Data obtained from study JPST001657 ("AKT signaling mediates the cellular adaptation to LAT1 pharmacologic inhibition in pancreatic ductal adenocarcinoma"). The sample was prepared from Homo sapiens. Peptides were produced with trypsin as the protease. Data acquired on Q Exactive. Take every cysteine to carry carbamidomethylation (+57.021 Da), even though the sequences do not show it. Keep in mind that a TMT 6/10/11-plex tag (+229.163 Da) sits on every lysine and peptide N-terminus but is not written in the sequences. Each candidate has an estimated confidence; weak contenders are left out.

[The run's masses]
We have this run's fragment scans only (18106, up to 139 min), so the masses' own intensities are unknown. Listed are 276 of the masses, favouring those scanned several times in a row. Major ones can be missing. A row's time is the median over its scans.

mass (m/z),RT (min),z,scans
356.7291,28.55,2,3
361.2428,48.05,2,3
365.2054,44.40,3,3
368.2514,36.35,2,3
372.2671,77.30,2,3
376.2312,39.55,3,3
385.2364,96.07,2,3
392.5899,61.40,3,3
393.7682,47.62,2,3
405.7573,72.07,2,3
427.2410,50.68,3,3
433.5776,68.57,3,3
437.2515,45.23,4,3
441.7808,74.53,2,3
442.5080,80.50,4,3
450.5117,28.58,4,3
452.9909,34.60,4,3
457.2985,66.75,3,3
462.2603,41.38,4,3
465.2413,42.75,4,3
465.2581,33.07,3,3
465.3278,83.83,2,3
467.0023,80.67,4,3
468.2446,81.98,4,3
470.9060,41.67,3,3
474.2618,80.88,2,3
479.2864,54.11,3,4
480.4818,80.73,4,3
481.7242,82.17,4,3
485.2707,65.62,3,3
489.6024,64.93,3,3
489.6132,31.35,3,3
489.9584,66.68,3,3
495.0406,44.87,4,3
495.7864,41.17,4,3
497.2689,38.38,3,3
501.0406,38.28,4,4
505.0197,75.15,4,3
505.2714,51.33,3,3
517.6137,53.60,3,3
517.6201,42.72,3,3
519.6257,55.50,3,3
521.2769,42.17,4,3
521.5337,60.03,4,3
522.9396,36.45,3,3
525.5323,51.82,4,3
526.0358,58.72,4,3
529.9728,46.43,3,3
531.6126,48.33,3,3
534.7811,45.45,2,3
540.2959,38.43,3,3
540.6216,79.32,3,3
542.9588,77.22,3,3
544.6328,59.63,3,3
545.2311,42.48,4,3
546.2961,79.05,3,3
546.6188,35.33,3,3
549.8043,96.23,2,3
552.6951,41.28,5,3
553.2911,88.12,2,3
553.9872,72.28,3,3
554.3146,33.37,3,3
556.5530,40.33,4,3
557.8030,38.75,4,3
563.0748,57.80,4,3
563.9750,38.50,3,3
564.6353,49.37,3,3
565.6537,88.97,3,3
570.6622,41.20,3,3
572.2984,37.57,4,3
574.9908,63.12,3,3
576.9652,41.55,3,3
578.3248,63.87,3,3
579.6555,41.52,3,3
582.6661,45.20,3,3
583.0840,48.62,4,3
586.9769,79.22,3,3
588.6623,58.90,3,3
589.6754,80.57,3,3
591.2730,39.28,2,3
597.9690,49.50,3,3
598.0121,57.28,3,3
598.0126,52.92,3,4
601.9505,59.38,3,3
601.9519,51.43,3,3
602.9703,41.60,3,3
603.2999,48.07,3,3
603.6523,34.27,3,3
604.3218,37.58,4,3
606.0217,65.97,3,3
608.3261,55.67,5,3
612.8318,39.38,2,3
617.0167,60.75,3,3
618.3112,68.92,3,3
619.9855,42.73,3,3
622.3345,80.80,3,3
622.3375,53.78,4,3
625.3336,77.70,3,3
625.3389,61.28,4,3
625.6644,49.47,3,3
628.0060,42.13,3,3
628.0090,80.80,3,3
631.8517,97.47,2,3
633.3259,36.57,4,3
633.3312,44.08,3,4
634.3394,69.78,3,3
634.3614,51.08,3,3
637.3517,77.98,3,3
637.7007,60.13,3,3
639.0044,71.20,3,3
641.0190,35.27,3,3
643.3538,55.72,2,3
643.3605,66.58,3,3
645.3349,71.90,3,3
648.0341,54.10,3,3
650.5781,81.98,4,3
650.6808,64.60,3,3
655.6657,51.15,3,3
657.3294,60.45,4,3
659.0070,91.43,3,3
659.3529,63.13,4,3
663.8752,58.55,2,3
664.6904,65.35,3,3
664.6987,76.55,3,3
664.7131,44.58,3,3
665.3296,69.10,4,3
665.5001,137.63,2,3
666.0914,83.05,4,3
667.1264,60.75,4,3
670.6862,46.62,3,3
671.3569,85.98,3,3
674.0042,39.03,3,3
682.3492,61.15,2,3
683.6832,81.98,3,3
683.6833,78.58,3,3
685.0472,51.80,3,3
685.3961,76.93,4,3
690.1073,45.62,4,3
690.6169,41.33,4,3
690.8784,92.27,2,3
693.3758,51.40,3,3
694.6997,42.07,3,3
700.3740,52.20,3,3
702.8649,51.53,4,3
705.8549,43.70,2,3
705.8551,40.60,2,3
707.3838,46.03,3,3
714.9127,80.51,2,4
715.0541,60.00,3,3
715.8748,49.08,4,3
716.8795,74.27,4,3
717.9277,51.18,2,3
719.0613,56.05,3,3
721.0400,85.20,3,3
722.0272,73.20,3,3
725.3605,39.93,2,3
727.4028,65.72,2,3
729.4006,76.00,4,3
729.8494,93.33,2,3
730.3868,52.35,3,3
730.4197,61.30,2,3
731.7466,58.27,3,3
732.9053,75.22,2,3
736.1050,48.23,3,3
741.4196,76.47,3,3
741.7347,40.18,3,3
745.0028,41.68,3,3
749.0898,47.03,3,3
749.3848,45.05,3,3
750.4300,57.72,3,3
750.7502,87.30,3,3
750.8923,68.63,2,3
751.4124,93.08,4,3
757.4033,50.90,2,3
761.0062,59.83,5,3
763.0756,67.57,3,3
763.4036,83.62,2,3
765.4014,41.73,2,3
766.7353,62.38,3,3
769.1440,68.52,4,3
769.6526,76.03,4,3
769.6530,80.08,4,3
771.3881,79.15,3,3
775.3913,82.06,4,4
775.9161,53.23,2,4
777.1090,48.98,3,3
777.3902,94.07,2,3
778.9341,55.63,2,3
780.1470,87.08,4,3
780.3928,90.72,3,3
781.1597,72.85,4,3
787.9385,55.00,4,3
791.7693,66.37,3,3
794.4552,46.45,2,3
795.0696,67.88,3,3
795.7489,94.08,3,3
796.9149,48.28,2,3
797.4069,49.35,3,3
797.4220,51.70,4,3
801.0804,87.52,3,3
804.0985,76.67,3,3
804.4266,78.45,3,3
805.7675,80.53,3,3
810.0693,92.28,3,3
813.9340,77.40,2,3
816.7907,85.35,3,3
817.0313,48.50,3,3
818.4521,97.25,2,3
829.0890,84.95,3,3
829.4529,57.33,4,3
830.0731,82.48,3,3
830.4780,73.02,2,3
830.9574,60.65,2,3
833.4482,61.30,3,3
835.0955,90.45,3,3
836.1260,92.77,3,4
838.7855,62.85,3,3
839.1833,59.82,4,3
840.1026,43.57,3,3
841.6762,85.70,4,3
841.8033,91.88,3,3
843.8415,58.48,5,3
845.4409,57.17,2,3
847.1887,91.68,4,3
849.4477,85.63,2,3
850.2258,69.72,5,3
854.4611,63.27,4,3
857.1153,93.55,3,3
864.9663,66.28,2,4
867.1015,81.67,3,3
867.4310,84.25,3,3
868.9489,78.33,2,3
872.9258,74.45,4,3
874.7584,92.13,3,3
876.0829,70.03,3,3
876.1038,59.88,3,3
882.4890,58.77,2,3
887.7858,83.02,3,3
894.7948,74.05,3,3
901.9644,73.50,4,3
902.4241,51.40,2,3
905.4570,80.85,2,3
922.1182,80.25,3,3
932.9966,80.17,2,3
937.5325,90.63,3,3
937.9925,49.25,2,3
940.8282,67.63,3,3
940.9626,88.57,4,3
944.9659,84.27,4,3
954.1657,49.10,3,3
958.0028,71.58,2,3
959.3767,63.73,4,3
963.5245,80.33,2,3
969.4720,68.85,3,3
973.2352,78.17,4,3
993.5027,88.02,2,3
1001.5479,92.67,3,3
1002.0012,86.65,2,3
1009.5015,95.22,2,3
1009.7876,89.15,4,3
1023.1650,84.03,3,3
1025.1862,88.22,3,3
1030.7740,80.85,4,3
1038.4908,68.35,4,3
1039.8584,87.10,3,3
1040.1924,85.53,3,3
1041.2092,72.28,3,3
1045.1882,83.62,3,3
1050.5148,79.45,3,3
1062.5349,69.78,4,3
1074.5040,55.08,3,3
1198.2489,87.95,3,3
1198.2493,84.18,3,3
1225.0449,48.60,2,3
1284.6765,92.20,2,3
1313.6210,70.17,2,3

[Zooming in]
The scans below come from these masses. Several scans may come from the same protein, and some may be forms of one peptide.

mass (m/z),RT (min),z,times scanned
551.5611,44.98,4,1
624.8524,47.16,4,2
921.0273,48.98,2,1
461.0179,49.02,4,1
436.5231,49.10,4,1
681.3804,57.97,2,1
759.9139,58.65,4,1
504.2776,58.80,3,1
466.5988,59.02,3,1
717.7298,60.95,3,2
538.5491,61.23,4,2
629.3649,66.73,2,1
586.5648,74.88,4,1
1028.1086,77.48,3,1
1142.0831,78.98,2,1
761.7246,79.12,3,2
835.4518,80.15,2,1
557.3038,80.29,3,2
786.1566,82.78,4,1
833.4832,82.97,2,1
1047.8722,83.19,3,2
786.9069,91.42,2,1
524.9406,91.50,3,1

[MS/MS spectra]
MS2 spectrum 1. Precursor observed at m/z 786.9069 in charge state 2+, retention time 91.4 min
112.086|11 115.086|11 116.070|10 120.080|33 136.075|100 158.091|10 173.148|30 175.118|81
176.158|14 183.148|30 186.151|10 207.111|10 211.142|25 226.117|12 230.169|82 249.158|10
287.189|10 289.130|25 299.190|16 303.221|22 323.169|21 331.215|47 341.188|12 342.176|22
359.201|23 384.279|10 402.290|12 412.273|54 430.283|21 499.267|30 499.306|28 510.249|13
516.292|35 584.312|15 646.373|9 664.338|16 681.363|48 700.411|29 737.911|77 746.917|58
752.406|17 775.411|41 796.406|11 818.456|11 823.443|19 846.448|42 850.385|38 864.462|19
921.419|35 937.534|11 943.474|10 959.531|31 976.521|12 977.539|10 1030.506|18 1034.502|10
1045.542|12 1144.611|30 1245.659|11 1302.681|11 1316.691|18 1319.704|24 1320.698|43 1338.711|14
Possible peptides:
1) TVS[+79.9663]FEALPIMR - almost certain, 99%
Source protein: Serine/threonine-protein phosphatase 6 regulatory ankyrin repeat subunit A (ANKRD28, O15084)
What each peak is:
230.169,tag ion
175.118,y1
737.911,prec-H3PO4 2+
412.273,b2-H2O
331.215,b1
846.448,b6-H3PO4
775.411,b5-H3PO4
516.292,y4
120.080,imm(F)
959.531,b7-H3PO4
183.148,LP-CO internal
1144.611,y10-H3PO4
499.267,y4-NH3
700.411,y6
499.306,b3-H3PO4
211.142,LP internal
289.130,y2-NH3
303.221,a1
430.283,b2
976.521,y8
1045.542,y9-H3PO4
402.290,a2
112.086,imm(R-NH3)
158.091,y1-NH3
646.373,b4-H3PO4

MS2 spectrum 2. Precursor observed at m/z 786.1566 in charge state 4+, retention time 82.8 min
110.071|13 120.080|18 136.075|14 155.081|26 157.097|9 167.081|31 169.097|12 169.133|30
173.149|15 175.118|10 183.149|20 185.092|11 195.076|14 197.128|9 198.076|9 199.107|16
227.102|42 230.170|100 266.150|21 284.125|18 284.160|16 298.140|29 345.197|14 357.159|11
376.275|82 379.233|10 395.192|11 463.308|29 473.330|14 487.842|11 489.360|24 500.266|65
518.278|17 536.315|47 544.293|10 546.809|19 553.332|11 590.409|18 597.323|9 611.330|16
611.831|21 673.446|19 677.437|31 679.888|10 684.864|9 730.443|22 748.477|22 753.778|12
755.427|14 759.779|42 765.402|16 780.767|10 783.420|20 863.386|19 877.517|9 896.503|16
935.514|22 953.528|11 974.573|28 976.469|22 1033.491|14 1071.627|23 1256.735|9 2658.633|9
Possible peptides:
1) SNS[+79.9663]PPALGPEACPVSLPSPPEASTLK - more likely than not, 65%
2) SNSPPALGPEACPVSLPS[+79.9663]PPEASTLK - less likely, 15%
3) SNSPPALGPEACPVS[+79.9663]LPSPPEASTLK - less likely, 10%
The fragments leave the site open.
Source protein: Sharpin (SHARPIN, Q9H0F6)
What each peak is (first sequence):
230.170,tag ion
376.275,y1
500.266,b3-H3PO4
536.315,y8 2+
677.437,y4
298.140,PEA internal
974.573,y7
489.360,y2
1071.627,y8
935.514,b8-H3PO4
976.469,b7
748.477,y5
266.150,PPA internal
863.386,b6
590.409,y3
284.125,GPE internal
765.402,b6-H3PO4
284.160,PVS internal
1033.491,b8
357.159,CPV internal
395.192,PPEA internal
379.233,PPAL internal
877.517,y6
597.323,b4-H3PO4

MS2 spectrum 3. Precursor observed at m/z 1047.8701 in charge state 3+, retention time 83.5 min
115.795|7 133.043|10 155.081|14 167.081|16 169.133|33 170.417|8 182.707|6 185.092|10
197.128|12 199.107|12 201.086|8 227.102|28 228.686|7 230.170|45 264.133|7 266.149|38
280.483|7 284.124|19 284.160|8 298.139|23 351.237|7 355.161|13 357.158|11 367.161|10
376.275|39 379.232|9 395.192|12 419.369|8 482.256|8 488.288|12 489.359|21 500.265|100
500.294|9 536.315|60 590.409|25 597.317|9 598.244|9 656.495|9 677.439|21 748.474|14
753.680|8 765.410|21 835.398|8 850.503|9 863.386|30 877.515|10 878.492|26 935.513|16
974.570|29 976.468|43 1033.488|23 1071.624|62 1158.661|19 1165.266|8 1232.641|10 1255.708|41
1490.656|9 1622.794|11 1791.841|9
Possible peptides:
1) SNS[+79.9663]PPALGPEACPVSLPSPPEASTLK - highly likely, 90%
2) S[+79.9663]NSPPALGPEACPVSLPSPPEASTLK - less likely, 10%
The fragments leave the site open.
Source protein: Sharpin (SHARPIN, Q9H0F6)
What each peak is (first sequence):
500.265,b3-H3PO4
1071.624,y8
536.315,y8 2+
230.170,tag ion
976.468,b7
1255.708,y10
376.275,y1
266.149,PPA internal
169.133,PV-CO internal
863.386,b6
974.570,y7
227.102,PE internal
878.492,b7-H3PO4
590.409,y3
298.139,PEA internal
1033.488,b8
765.410,b6-H3PO4
677.439,y4
489.359,y2
1158.661,y9
284.124,GPE internal
167.081,PS-H2O internal
935.513,b8-H3PO4
748.474,y5
155.081,GP internal
355.161,GPEA internal
199.107,PE-CO internal
395.192,PPEA internal
197.128,PV internal
357.158,CPV internal
877.515,y6
1232.641,b11-H3PO4
133.043,imm(C(cam))
185.092,PS internal
598.244,b3
379.232,PPAL internal
597.317,b4-H3PO4
1490.656,b12
201.086,EA internal
284.160,PVS internal

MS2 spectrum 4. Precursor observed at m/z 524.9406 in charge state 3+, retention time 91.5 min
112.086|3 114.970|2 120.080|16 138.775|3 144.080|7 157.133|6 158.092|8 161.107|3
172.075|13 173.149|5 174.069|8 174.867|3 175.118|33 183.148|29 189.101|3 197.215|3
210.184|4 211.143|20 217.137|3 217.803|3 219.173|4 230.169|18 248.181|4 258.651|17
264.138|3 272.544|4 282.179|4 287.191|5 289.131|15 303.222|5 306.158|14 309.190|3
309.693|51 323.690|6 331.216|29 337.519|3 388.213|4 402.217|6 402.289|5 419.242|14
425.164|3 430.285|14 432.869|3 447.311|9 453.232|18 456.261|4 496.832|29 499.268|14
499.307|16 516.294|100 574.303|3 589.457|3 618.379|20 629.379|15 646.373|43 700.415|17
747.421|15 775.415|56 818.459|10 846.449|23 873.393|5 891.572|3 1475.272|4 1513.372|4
The same neutral mass as scan 1, at another charge and at about the same time. Recurring here: that scan's b1, b2, y1, y4 and y6.
Possible peptides:
1) TVS[+79.9663]FEALPIMR - almost certain, 99%
Source protein: Serine/threonine-protein phosphatase 6 regulatory ankyrin repeat subunit A (ANKRD28, O15084)
What each peak is:
516.294,y4
775.415,b5-H3PO4
646.373,b4-H3PO4
175.118,y1
183.148,LP-CO internal
331.216,b1
846.449,b6-H3PO4
211.143,LP internal
230.169,tag ion
700.415,y6
258.651,y4 2+
499.307,b3-H3PO4
120.080,imm(F)
289.131,y2-NH3
629.379,y5
499.268,y4-NH3
306.158,y2
419.242,y3
430.285,b2
158.092,y1-NH3
402.217,y3-NH3
873.393,b5
303.222,a1
402.289,a2
282.179,ALP internal
112.086,imm(R-NH3)

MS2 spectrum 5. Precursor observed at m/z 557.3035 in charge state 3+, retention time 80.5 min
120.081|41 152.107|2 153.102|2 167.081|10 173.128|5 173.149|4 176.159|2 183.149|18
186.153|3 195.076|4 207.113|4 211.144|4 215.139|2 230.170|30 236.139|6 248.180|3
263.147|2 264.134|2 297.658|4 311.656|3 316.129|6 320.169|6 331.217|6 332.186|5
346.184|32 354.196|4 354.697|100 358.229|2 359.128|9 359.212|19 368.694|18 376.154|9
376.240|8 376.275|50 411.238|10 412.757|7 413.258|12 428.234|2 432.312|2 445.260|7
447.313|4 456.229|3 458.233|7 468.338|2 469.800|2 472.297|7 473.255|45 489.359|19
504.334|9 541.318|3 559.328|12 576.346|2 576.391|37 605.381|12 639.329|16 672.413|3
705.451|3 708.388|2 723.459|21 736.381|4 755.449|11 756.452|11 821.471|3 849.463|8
Possible peptides:
1) ENPS[+79.9663]PLFSIK - almost certain, 99%
Source protein: PHD and RING finger domain-containing protein 1 (PHRF1, Q9P1Y6)
What each peak is:
376.275,y1
473.255,b2
120.081,imm(F)
576.391,y3
230.170,tag ion
723.459,y4
489.359,y2
359.212,b1
639.329,b4-H3PO4
849.463,b6-H3PO4
445.260,a2
331.217,a1
736.381,b5-H3PO4
456.229,b2-NH3
705.451,y4-H2O

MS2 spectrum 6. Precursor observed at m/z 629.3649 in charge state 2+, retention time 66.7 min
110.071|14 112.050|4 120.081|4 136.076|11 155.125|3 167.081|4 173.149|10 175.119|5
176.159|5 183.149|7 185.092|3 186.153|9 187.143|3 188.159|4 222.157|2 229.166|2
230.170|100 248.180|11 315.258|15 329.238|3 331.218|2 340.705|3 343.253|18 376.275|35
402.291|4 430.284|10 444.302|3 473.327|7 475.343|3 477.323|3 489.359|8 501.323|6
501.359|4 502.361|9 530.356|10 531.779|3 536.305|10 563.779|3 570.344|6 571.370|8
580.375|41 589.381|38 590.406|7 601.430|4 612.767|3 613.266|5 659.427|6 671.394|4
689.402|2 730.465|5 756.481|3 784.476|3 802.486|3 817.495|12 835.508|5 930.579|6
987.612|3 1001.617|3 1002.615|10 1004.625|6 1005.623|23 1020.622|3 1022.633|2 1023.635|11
Possible peptides:
1) LSAS[+79.9663]TLK - highly likely, 95%
Source protein: Histone acetyltransferase KAT6B (KAT6B, Q8WYB5) (or a close relative)
What each peak is:
230.170,tag ion
580.375,prec-H3PO4 2+
376.275,y1
343.253,b1
315.258,a1
817.495,y6-H3PO4
430.284,b2
489.359,y2
473.327,a3
590.406,y3
570.344,b4-H3PO4
659.427,y4-H3PO4
501.323,b3
730.465,y5-H3PO4
402.291,a2
671.394,b5-H3PO4
784.476,b6-H3PO4

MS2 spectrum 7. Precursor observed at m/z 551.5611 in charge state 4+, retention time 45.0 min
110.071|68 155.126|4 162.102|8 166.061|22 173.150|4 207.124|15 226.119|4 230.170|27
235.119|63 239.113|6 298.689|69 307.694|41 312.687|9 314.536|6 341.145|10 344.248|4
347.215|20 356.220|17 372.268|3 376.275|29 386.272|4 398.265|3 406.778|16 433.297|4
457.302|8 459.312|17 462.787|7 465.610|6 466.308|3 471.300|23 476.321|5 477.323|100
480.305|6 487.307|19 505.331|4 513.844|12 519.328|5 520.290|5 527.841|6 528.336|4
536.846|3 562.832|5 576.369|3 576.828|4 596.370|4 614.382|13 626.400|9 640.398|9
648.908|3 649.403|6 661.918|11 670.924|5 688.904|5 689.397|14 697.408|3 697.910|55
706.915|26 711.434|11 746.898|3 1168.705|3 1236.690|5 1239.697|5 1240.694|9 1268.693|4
Possible peptides:
1) RKS[+79.9663]ELPQDPHTK - almost certain, 99%
Source protein: Serine/threonine-protein phosphatase 2A 56 kDa regulatory subunit gamma isoform (PPP2R5C, Q13362)
What each peak is:
477.323,y2
298.689,y3-H2O 2+
110.071,imm(H)
235.119,PH internal
697.910,b8-H3PO4 2+
307.694,y3 2+
376.275,y1
230.170,tag ion
471.300,b4-H3PO4 2+
347.215,y4-H2O 2+
356.220,y4 2+
459.312,y2-H2O
406.778,b3-H3PO4 2+
207.124,PH-CO internal
614.382,y3
711.434,y4
341.145,PQD internal
640.398,b7-H3PO4 2+
239.113,HT internal
527.841,b5-H3PO4 2+
520.290,b4 2+
596.370,y3-H2O
386.272,b1
576.828,b5 2+
226.119,PQ internal
746.898,b8 2+
576.369,b6-H3PO4 2+
372.268,b2 2+

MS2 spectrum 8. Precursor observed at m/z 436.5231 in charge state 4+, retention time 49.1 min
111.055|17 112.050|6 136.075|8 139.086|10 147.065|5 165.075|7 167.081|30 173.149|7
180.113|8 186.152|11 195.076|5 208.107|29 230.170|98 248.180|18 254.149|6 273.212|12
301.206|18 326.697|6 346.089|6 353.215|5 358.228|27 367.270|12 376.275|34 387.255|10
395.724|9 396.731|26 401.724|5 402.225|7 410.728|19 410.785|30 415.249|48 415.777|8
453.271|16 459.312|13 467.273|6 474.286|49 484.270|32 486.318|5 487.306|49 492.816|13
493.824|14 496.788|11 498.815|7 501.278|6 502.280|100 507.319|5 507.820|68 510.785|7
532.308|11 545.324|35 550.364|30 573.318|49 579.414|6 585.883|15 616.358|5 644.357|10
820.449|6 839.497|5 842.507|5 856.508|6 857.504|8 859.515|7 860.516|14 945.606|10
Possible peptides:
1) AGGSAALS[-18.0106]PSKK - highly likely, 90%
Source protein: Histone H1.10 (H1-10, Q92522)
What each peak is:
502.280,b4
230.170,tag ion
474.286,a4
573.318,b5
415.249,b3
545.324,a5
376.275,y1
484.270,b4-H2O
410.785,y3 2+
550.364,y6 2+
358.228,b2
301.206,b1
585.883,y7 2+
493.824,y5 2+
459.312,y4 2+
273.212,a1
367.270,y2 2+
644.357,b6
387.255,a3
254.149,ALS[-18.0106] internal
616.358,a6

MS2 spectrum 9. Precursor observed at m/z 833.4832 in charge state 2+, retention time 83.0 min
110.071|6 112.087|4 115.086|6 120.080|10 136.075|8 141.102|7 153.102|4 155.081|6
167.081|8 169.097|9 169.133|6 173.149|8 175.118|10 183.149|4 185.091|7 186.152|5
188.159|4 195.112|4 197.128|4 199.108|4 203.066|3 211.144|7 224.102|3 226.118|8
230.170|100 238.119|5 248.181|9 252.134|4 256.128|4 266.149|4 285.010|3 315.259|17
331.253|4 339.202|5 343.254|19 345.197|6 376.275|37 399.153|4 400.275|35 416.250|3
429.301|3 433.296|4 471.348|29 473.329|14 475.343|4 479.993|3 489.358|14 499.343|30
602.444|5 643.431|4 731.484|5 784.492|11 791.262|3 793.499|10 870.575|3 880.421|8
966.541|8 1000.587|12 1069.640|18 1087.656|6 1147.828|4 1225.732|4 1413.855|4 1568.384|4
Possible peptides:
1) IGVPS[+79.9663]ATEIIK - more likely than not, 70%
2) IGVPSAT[+79.9663]EIIK - less likely, 30%
The fragments leave the site open.
Source protein: Nucleolar RNA helicase 2 (DDX21, Q9NR30)
What each peak is (first sequence):
230.170,tag ion
376.275,y1
400.275,b2
499.343,b3
471.348,a3
343.254,b1
1069.640,y8-H3PO4
315.259,a1
489.358,y2
784.492,prec-H3PO4 2+
966.541,b8-H3PO4
602.444,y3
731.484,y4
1225.732,y10-H3PO4

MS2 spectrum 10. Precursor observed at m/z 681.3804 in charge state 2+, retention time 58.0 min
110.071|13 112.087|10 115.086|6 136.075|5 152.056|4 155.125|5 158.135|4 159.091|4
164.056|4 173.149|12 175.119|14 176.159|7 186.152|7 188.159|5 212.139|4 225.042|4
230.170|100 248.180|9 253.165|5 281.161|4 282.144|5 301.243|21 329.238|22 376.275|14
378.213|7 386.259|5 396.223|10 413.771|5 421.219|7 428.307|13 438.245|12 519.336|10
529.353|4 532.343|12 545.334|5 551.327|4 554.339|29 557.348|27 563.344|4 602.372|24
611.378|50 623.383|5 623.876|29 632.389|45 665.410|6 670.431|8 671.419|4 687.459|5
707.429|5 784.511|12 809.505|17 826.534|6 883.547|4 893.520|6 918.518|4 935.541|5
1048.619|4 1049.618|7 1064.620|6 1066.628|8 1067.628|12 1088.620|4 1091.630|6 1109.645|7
Possible peptides:
1) VVELRPPS[+79.9663]R - almost certain, 99%
Source protein: PHD and RING finger domain-containing protein 1 (PHRF1, Q9P1Y6)
What each peak is:
230.170,tag ion
632.389,prec-H3PO4 2+
557.348,b3
329.238,b1
301.243,a1
809.505,b5-NH3
175.119,y1
428.307,b2
438.245,y4-H3PO4
112.087,imm(R-NH3)
670.431,b4
826.534,b5
413.771,b5 2+
545.334,b8-H3PO4 2+
935.541,y8-H3PO4
707.429,y6-H3PO4
529.353,a3

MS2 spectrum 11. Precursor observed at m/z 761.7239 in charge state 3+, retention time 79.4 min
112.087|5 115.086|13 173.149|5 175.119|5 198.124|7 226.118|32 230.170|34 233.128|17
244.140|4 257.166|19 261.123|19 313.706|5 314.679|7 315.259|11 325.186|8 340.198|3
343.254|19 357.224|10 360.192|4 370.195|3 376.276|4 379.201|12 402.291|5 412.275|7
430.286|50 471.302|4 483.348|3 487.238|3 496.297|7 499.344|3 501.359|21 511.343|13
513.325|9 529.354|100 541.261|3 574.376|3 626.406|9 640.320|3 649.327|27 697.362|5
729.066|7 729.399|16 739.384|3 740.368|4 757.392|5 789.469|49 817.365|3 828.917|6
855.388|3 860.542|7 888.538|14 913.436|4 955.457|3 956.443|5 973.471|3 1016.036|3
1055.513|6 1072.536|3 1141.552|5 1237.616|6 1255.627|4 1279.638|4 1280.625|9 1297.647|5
Possible peptides:
1) LSVPYVPQVTDEDRLS[+79.9663]R - almost certain, 99%
Source protein: Protein EFR3 homolog A (EFR3A, Q14156)
What each peak is:
529.354,b3
430.286,b2
789.469,b5
230.170,tag ion
226.118,PQ internal
649.327,y11-H3PO4 2+
501.359,a3
343.254,b1
261.123,PY internal
257.166,y4-H3PO4 2+
233.128,PY-CO internal
729.399,prec-H3PO4 3+ isotope
888.538,b6
511.343,b3-H2O
379.201,y6-H3PO4 2+
315.259,a1
357.224,y3-H3PO4
513.325,y4-H3PO4
626.406,b4
325.186,VPQ internal
860.542,a6
314.679,y5-H3PO4 2+
198.124,PQ-CO internal
412.275,b2-H2O
729.066,prec-H3PO4 3+
828.917,y14-H3PO4 2+
1297.647,y11-H3PO4
757.392,y6-H3PO4
175.119,y1
402.291,a2
112.087,imm(R-NH3)
244.140,y2-H3PO4
360.192,VPY internal
973.471,y8-H3PO4
1072.536,y9-H3PO4
487.238,y8-H3PO4 2+
541.261,PQVTD internal

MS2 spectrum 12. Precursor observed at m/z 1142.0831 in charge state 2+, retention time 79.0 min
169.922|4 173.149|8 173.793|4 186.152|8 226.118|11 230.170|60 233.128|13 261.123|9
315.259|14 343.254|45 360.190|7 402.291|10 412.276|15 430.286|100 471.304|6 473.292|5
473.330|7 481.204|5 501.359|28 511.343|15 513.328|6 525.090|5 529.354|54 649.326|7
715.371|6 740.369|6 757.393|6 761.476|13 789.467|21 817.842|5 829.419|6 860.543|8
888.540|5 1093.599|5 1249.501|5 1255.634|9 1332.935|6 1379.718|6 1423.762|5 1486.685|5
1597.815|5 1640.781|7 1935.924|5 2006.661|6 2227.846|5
Same neutral mass as scan 11, at another charge and at about the same time. Shared peaks include that scan's b1, b2, b3, b5 and b6.
Possible peptides:
1) LSVPYVPQVTDEDRLS[+79.9663]R - highly likely, 85%
2) LSVPYVPQVT[+79.9663]DEDRLSR - less likely, 5%
The fragments leave the site open.
Source protein: Protein EFR3 homolog A (EFR3A, Q14156)
What each peak is (first sequence):
430.286,b2
230.170,tag ion
529.354,b3
343.254,b1
501.359,a3
789.467,b5
511.343,b3-H2O
412.276,b2-H2O
315.259,a1
761.476,a5
233.128,PY-CO internal
226.118,PQ internal
402.291,a2
261.123,PY internal
860.543,a6
360.190,VPY internal
649.326,y11-H3PO4 2+
757.393,y6-H3PO4
513.328,y4-H3PO4
888.540,b6

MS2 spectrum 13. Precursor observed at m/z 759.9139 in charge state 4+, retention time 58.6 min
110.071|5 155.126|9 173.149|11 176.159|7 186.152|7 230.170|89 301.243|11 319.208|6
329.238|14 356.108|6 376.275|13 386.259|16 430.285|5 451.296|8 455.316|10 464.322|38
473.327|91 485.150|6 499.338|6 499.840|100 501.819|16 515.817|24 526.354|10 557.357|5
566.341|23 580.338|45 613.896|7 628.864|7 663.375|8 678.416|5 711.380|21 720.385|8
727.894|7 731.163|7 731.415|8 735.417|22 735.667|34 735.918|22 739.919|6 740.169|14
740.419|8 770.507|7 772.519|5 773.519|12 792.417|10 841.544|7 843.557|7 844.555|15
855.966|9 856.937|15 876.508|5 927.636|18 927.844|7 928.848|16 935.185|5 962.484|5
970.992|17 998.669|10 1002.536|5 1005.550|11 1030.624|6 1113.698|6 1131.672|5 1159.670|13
Possible peptides:
1) VTKNEEPS[+79.9663]EEEIDAPKPK - almost certain, 99%
Source protein: Nucleolar RNA helicase 2 (DDX21, Q9NR30)
What each peak is:
499.840,y5 2+
473.327,y2
230.170,tag ion
580.338,b6 2+
464.322,y4 2+
735.667,prec-H3PO4 4+ isotope
515.817,b5 2+
735.918,prec-H3PO4 4+ 2nd isotope
735.417,prec-H3PO4 4+
927.636,y4
970.992,b13-H3PO4 2+
856.937,b11-H3PO4 2+
329.238,b1
1159.670,b6
376.275,y1
301.243,a1
526.354,APK internal
455.316,y2-H2O
998.669,y5
792.417,b10-H3PO4 2+
451.296,b4 2+
663.375,b8-H3PO4 2+
727.894,b9-H3PO4 2+
628.864,b7 2+
613.896,y7 2+
1113.698,y6
1030.624,b5
430.285,b2
557.357,y6 2+
1131.672,a6
678.416,y8 2+

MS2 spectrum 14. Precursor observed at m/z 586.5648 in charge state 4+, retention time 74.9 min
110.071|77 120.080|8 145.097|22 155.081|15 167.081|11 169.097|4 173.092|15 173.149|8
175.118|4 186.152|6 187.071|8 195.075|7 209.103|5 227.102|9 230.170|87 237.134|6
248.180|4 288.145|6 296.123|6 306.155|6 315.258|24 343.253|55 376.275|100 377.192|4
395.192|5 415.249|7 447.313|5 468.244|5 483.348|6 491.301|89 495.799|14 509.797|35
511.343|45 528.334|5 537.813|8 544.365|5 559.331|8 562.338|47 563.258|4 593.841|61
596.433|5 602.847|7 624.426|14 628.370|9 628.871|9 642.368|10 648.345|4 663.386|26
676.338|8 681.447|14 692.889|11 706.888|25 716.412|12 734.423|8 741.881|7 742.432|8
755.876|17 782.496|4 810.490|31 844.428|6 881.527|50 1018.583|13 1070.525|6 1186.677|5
Possible peptides:
1) LPALGEAHVS[+79.9663]PEVATADK - almost certain, 99%
Source protein: PHD and RING finger domain-containing protein 1 (PHRF1, Q9P1Y6)
What each peak is:
376.275,y1
491.301,y2
230.170,tag ion
110.071,imm(H)
593.841,b10-H3PO4 2+
343.253,b1
881.527,b7
562.338,y3
511.343,b3
509.797,b8 2+
810.490,b6
663.386,y4
706.888,b12-H3PO4 2+
315.258,a1
145.097,AT-CO internal
755.876,b12 2+
173.092,AT internal
155.081,AT-H2O internal
681.447,b5
624.426,b4
1018.583,b8
716.412,y5-H2O
642.368,b11-H3PO4 2+
227.102,PE internal
734.423,y5
559.331,b9 2+
187.071,GE internal
483.348,a3
237.134,HV internal
1186.677,b10-H3PO4
468.244,PALGE internal
209.103,AH internal
596.433,a4
169.097,PA internal
782.496,a6

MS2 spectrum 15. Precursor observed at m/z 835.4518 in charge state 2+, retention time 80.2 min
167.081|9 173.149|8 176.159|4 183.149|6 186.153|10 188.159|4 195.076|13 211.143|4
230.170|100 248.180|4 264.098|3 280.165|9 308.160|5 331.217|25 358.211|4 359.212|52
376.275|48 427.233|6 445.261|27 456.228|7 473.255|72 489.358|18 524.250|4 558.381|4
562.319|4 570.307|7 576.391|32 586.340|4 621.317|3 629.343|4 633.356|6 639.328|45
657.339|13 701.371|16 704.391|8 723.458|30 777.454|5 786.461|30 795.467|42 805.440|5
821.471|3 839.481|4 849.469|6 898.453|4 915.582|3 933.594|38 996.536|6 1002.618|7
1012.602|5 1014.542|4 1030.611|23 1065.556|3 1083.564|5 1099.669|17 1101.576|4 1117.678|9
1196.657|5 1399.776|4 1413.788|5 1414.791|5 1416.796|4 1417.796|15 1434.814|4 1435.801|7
Same neutral mass as scan 5, in a different charge state and at about the same time. Shared peaks include that scan's b1, b2, y1, y2, y3 and y4.
Possible peptides:
1) ENPS[+79.9663]PLFSIK - almost certain, 99%
Source protein: PHD and RING finger domain-containing protein 1 (PHRF1, Q9P1Y6)
What each peak is:
230.170,tag ion
473.255,b2
359.212,b1
376.275,y1
639.328,b4-H3PO4
933.594,y6
576.391,y3
786.461,prec-H3PO4 2+
723.458,y4
445.261,a2
331.217,a1
489.358,y2
1099.669,y8-H3PO4
570.307,b3
1002.618,y7-H3PO4
456.228,b2-NH3
849.469,b6-H3PO4
183.149,PL-CO internal
996.536,b7-H3PO4
1083.564,b8-H3PO4
1196.657,b9-H3PO4
211.143,PL internal
558.381,y3-H2O
358.211,PLF internal
915.582,y6-H2O

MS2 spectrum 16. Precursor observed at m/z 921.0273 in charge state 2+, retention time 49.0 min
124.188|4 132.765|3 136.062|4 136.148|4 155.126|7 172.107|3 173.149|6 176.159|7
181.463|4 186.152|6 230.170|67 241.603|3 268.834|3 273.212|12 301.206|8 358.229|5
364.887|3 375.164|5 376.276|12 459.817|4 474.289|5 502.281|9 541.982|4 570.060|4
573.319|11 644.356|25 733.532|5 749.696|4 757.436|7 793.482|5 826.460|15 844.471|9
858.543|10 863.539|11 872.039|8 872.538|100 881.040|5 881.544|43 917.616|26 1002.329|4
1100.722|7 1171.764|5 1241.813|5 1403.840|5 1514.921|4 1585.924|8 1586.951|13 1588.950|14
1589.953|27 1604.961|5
Compared with scan 8, this peptide measures about 97.98 Da heavier. The peaks in common include that scan's b1, b2, b4, b5, b6 and y1.
Possible peptides:
1) AGGSAALS[+79.9663]PSKK - highly likely, 95%
Source protein: Histone H1.10 (H1-10, Q92522)
What each peak is:
230.170,tag ion
917.616,y4
644.356,b6
826.460,b8-H3PO4
273.212,a1
376.276,y1
573.319,b5
502.281,b4
872.039,prec-H3PO4 2+
301.206,b1
757.436,b7
733.532,y2
474.289,a4
358.229,b2

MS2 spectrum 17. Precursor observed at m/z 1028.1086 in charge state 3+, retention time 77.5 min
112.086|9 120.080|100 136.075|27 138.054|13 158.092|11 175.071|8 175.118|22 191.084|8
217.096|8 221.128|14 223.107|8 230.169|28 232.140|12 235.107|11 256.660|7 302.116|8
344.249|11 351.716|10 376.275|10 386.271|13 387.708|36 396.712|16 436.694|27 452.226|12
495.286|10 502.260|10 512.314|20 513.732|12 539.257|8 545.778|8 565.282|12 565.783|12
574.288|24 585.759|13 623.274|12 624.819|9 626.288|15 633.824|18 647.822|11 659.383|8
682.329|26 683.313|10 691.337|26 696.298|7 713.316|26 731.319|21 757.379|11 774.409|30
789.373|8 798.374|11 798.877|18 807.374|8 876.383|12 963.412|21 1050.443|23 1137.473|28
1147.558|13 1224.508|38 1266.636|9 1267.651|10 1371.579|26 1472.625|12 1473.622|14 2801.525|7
Possible peptides:
1) RGS[+79.9663]FDATGSGFSMTFSSSSYSSSGYGR - almost certain, 99%
Source protein: Plectin (PLEC, Q15149)
What each peak is:
120.080,imm(F)
1224.508,y12
387.708,b5-H3PO4 2+
774.409,b5-H3PO4
230.169,tag ion
1137.473,y11
436.694,b5 2+
136.075,imm(Y)
691.337,b12-H3PO4 2+
713.316,y7
1371.579,y13
574.288,b10-H3PO4 2+
1050.443,y10
175.118,y1
963.412,y9
731.319,b12-H2O 2+
512.314,b3-H3PO4
626.288,y6
1473.622,y14 isotope
585.759,b9-H2O 2+
1147.558,b10-H3PO4
386.271,b1
452.226,y4
623.274,b10 2+
513.732,b7-H2O 2+
876.383,y8
232.140,y2
1472.625,y14
158.092,y1-NH3
647.822,b11-H3PO4 2+
235.107,FS internal
502.260,b8-H3PO4 2+
112.086,imm(R-NH3)
539.257,y5
545.778,b9-H3PO4 2+
807.374,b14-H3PO4 2+
175.071,SS internal
217.096,FS-H2O internal
659.383,b4-H3PO4
256.660,b3-H3PO4 2+
696.298,y7-NH3

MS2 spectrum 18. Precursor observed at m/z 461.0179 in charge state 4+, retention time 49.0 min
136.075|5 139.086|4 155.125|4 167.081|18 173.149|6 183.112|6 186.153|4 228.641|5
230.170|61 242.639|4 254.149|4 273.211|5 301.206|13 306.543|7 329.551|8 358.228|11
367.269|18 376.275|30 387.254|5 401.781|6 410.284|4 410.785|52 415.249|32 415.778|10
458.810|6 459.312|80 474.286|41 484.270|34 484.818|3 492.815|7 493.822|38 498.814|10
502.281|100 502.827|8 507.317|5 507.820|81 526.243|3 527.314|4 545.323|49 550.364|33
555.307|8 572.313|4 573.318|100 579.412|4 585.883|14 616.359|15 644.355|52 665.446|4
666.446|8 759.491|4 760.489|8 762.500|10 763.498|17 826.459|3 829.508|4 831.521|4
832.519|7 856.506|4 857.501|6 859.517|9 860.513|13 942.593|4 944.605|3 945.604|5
The same neutral mass as scan 16, at another charge and at about the same time. Recurring here: that scan's b1, b2, b4, b5, b6 and y1.
Possible peptides:
1) AGGSAALS[+79.9663]PSKK - almost certain, 98%
Source protein: Histone H1.10 (H1-10, Q92522)
What each peak is:
573.318,b5
502.281,b4
459.312,y4 2+
230.170,tag ion
410.785,y3 2+
644.355,b6
545.323,a5
474.286,a4
493.822,y5-H3PO4 2+
484.270,b4-H2O
550.364,y6-H3PO4 2+
415.249,b3
376.275,y1
367.269,y2 2+
616.359,a6
585.883,y7-H3PO4 2+
301.206,b1
358.228,b2
555.307,b5-H2O
306.543,y4 3+
401.781,y3-H2O 2+
387.254,a3
273.211,a1
826.459,b8-H3PO4

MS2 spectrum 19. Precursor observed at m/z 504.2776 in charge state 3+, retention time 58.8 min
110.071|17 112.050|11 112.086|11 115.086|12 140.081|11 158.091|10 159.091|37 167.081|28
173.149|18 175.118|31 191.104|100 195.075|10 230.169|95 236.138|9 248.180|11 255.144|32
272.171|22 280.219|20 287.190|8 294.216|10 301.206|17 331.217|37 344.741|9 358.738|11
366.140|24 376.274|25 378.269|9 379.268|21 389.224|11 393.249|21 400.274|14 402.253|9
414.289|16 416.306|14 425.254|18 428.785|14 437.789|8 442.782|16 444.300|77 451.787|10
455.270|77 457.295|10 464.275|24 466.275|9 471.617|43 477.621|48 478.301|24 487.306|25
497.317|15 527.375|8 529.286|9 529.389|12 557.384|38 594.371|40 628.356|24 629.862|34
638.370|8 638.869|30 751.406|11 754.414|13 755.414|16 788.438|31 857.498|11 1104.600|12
Possible peptides:
1) KES[+79.9663]VAWPR - almost certain, 98%
Source protein: PHD and RING finger domain-containing protein 1 (PHRF1, Q9P1Y6)
What each peak is:
230.169,tag ion
471.617,prec-H3PO4 3+
159.091,imm(W)
255.144,y2-NH3
175.118,y1
478.301,b5-H3PO4 2+
628.356,y5
272.171,y2
393.249,b3-H3PO4 2+
442.782,b4-H3PO4 2+
358.738,b2 2+
112.086,imm(R-NH3)
158.091,y1-NH3
294.216,b1 2+
529.286,y4

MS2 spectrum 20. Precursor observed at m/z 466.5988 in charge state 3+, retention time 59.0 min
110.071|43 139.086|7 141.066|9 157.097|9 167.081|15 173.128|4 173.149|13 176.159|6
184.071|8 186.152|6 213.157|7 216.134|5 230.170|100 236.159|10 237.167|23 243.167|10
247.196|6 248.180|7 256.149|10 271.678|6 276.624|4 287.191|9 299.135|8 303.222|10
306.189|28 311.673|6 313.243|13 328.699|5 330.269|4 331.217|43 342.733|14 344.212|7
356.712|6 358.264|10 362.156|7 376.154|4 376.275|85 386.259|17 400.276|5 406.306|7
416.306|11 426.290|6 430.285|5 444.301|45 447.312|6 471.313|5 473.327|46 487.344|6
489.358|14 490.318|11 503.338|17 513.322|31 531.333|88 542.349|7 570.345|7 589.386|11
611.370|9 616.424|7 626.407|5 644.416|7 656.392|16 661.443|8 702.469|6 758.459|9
Possible peptides:
1) TISINS[+79.9663]PK - almost certain, 99%
Source protein: PHD and RING finger domain-containing protein 1 (PHRF1, Q9P1Y6)
What each peak is:
230.170,tag ion
531.333,b3
376.275,y1
473.327,y2
444.301,b2
331.217,b1
513.322,b3-H2O
237.167,y2 2+
503.338,a3
656.392,y4-H3PO4
416.306,a2
303.222,a1
358.264,y1-H2O
758.459,b5
644.416,b4
542.349,y3-H3PO4
616.424,a4
426.290,b2-H2O
271.678,y3-H3PO4 2+
626.407,b4-H2O
328.699,y4-H3PO4 2+

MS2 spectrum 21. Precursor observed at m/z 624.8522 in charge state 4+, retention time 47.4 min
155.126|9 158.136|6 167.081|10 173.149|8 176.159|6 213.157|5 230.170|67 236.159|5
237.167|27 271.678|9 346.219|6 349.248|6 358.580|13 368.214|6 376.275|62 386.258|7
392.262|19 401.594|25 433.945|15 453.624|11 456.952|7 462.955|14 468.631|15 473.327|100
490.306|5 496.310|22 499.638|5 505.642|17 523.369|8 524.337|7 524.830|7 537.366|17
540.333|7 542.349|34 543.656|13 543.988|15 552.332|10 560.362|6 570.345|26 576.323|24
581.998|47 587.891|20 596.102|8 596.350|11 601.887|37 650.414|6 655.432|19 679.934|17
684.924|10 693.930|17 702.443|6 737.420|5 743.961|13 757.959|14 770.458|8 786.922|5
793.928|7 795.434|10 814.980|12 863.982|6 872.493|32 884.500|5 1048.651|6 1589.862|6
Possible peptides:
1) KKEEPSQNDIS[+79.9663]PK - almost certain, 99%
Source protein: Nucleolar RNA helicase 2 (DDX21, Q9NR30)
What each peak is:
473.327,y2
230.170,tag ion
376.275,y1
581.998,b9 3+
601.887,b4 2+
542.349,y3-H3PO4
872.493,b9 2+
237.167,y2 2+
401.594,b4 3+
655.432,y4-H3PO4
505.642,b7 3+
537.366,b3 2+
693.930,b6 2+
543.988,b8 3+ isotope
433.945,b5 3+
757.959,b7 2+
462.955,b6 3+
358.580,b3 3+
543.656,b8 3+
814.980,b8 2+
684.924,b6-H2O 2+
271.678,y3-H3PO4 2+
770.458,y5-H3PO4
863.982,b9-NH3 2+
650.414,b5 2+
884.500,y6-H3PO4

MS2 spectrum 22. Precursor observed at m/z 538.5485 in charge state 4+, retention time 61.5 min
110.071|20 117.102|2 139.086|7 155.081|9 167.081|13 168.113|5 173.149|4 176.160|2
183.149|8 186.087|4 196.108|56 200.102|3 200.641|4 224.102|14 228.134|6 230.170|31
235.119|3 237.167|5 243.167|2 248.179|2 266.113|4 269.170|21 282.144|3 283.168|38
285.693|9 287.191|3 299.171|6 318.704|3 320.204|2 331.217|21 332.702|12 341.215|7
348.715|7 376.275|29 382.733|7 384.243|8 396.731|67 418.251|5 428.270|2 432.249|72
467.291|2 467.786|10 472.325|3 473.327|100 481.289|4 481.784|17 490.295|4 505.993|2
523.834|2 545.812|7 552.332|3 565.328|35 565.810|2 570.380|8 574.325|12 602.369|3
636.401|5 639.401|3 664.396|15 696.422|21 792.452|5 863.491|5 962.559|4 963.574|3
Possible peptides:
1) TPHVQAVQGPLGS[+79.9663]PPK - almost certain, 99%
Source protein: Plectin (PLEC, Q15149)
What each peak is:
473.327,y2
432.249,b6 2+
396.731,b5 2+
283.168,b3 2+
565.328,b3
230.170,tag ion
376.275,y1
696.422,y5-H3PO4
331.217,b1
110.071,imm(H)
481.784,b7 2+
664.396,b4
332.702,b4 2+
574.325,b9 2+
285.693,y3 2+
155.081,GP internal
570.380,y3
545.812,b8 2+
348.715,y5-H3PO4 2+
299.171,VQA internal
228.134,VQ internal
237.167,y2 2+
792.452,b5
863.491,b6
636.401,a4
962.559,b7
186.087,QG internal
963.574,y8-H3PO4
200.102,QA internal
639.401,y4-H3PO4
235.119,PH internal
565.810,b9-NH3 2+
428.270,b2
320.204,y4-H3PO4 2+

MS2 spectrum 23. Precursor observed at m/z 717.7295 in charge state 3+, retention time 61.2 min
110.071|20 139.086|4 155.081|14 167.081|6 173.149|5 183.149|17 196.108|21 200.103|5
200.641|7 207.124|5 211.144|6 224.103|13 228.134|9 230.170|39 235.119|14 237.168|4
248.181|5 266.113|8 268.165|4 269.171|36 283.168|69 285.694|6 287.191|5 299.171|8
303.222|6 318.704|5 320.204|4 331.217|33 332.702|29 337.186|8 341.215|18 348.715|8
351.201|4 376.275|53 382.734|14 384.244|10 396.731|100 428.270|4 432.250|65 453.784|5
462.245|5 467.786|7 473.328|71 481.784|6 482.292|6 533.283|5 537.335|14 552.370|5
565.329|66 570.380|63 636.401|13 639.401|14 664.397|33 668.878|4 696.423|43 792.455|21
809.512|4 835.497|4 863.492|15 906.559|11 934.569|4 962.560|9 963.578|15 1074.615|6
The same neutral mass as scan 22, at another charge and at about the same time. Shared peaks include scan 22's b6 2+, b7, b7 2+, y1, y2, y2 2+, y3 and y3 2+.
Possible peptides:
1) TPHVQAVQGPLGS[+79.9663]PPK - almost certain, 99%
Source protein: Plectin (PLEC, Q15149)
What each peak is:
396.731,b5 2+
473.328,y2
283.168,b3 2+
565.329,b3
432.250,b6 2+
570.380,y3
376.275,y1
696.423,y5-H3PO4
230.170,tag ion
331.217,b1
664.397,b4
332.702,b4 2+
792.455,b5
110.071,imm(H)
183.149,PL-CO internal
863.492,b6
963.578,y8-H3PO4
155.081,GP internal
537.335,a3
639.401,y4-H3PO4
235.119,PH internal
636.401,a4
906.559,y7-H3PO4
228.134,VQ internal
962.560,b7
299.171,VQA internal
348.715,y5-H3PO4 2+
481.784,b7 2+
303.222,a1
285.694,y3 2+
482.292,y8-H3PO4 2+
211.144,PL internal
453.784,y7-H3PO4 2+
200.103,QA internal
533.283,PHVQA internal
552.370,y3-H2O
207.124,PH-CO internal
462.245,PHVQ internal
835.497,a6
320.204,y4-H3PO4 2+
428.270,b2
237.168,y2 2+
268.165,GPL internal
934.569,a7
809.512,y6-H3PO4

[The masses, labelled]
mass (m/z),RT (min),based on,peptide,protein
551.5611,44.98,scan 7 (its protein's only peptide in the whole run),RKS[+79.9663]ELPQDPHTK,PPP2R5C (rests on one peptide)
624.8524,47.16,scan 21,KKEEPSQNDIS[+79.9663]PK,DDX21
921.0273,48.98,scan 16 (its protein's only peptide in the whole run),AGGSAALS[+79.9663]PSKK,H1-10 (rests on one peptide)
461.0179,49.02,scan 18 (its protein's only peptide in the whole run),AGGSAALS[+79.9663]PSKK,H1-10 (rests on one peptide)
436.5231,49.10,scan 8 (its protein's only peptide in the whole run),AGGSAALS[-18.0106]PSKK,H1-10 (rests on one peptide)
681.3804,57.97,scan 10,VVELRPPS[+79.9663]R,PHRF1
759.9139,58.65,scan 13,VTKNEEPS[+79.9663]EEEIDAPKPK,DDX21
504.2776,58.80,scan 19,KES[+79.9663]VAWPR,PHRF1
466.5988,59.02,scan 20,TISINS[+79.9663]PK,PHRF1
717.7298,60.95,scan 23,TPHVQAVQGPLGS[+79.9663]PPK,PLEC
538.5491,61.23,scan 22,TPHVQAVQGPLGS[+79.9663]PPK,PLEC
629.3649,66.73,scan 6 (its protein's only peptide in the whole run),LSAS[+79.9663]TLK,KAT6B (or a close relative) (rests on one peptide)
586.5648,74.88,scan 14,LPALGEAHVS[+79.9663]PEVATADK,PHRF1
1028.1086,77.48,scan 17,RGS[+79.9663]FDATGSGFSMTFSSSSYSSSGYGR,PLEC
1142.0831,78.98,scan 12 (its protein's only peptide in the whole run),LSVPYVPQVTDEDRLS[+79.9663]R (site uncertain),EFR3A (rests on one peptide)
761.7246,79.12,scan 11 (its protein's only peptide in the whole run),LSVPYVPQVTDEDRLS[+79.9663]R,EFR3A (rests on one peptide)
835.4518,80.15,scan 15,ENPS[+79.9663]PLFSIK,PHRF1
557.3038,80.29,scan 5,ENPS[+79.9663]PLFSIK,PHRF1
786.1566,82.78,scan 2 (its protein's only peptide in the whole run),SNS[+79.9663]PPALGPEACPVSLPSPPEASTLK (site uncertain),SHARPIN (rests on one peptide)
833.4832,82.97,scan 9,IGVPS[+79.9663]ATEIIK (site uncertain),DDX21
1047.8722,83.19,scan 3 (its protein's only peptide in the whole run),SNS[+79.9663]PPALGPEACPVSLPSPPEASTLK (site uncertain),SHARPIN (rests on one peptide)
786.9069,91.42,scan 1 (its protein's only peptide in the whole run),TVS[+79.9663]FEALPIMR,ANKRD28 (rests on one peptide)
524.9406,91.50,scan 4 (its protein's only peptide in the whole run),TVS[+79.9663]FEALPIMR,ANKRD28 (rests on one peptide)

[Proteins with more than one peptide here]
- Scans 5, 10, 14, 15, 19 and 20: 5 peptides of PHD and RING finger domain-containing protein 1 (PHRF1, Q9P1Y6). These scans cover residues 811-820, 862-869, 984-992, 1149-1156 and 1220-1237 of its 1649 residues.
- Scans 9, 13 and 21: 3 peptides of Nucleolar RNA helicase 2 (DDX21, Q9NR30). These scans cover residues 79-91, 114-131 and 563-573 of its 783 residues.
- Scans 17, 22 and 23: 2 peptides of Plectin (PLEC, Q15149). These scans cover residues 113-128 and 4640-4666 of its 4684 residues.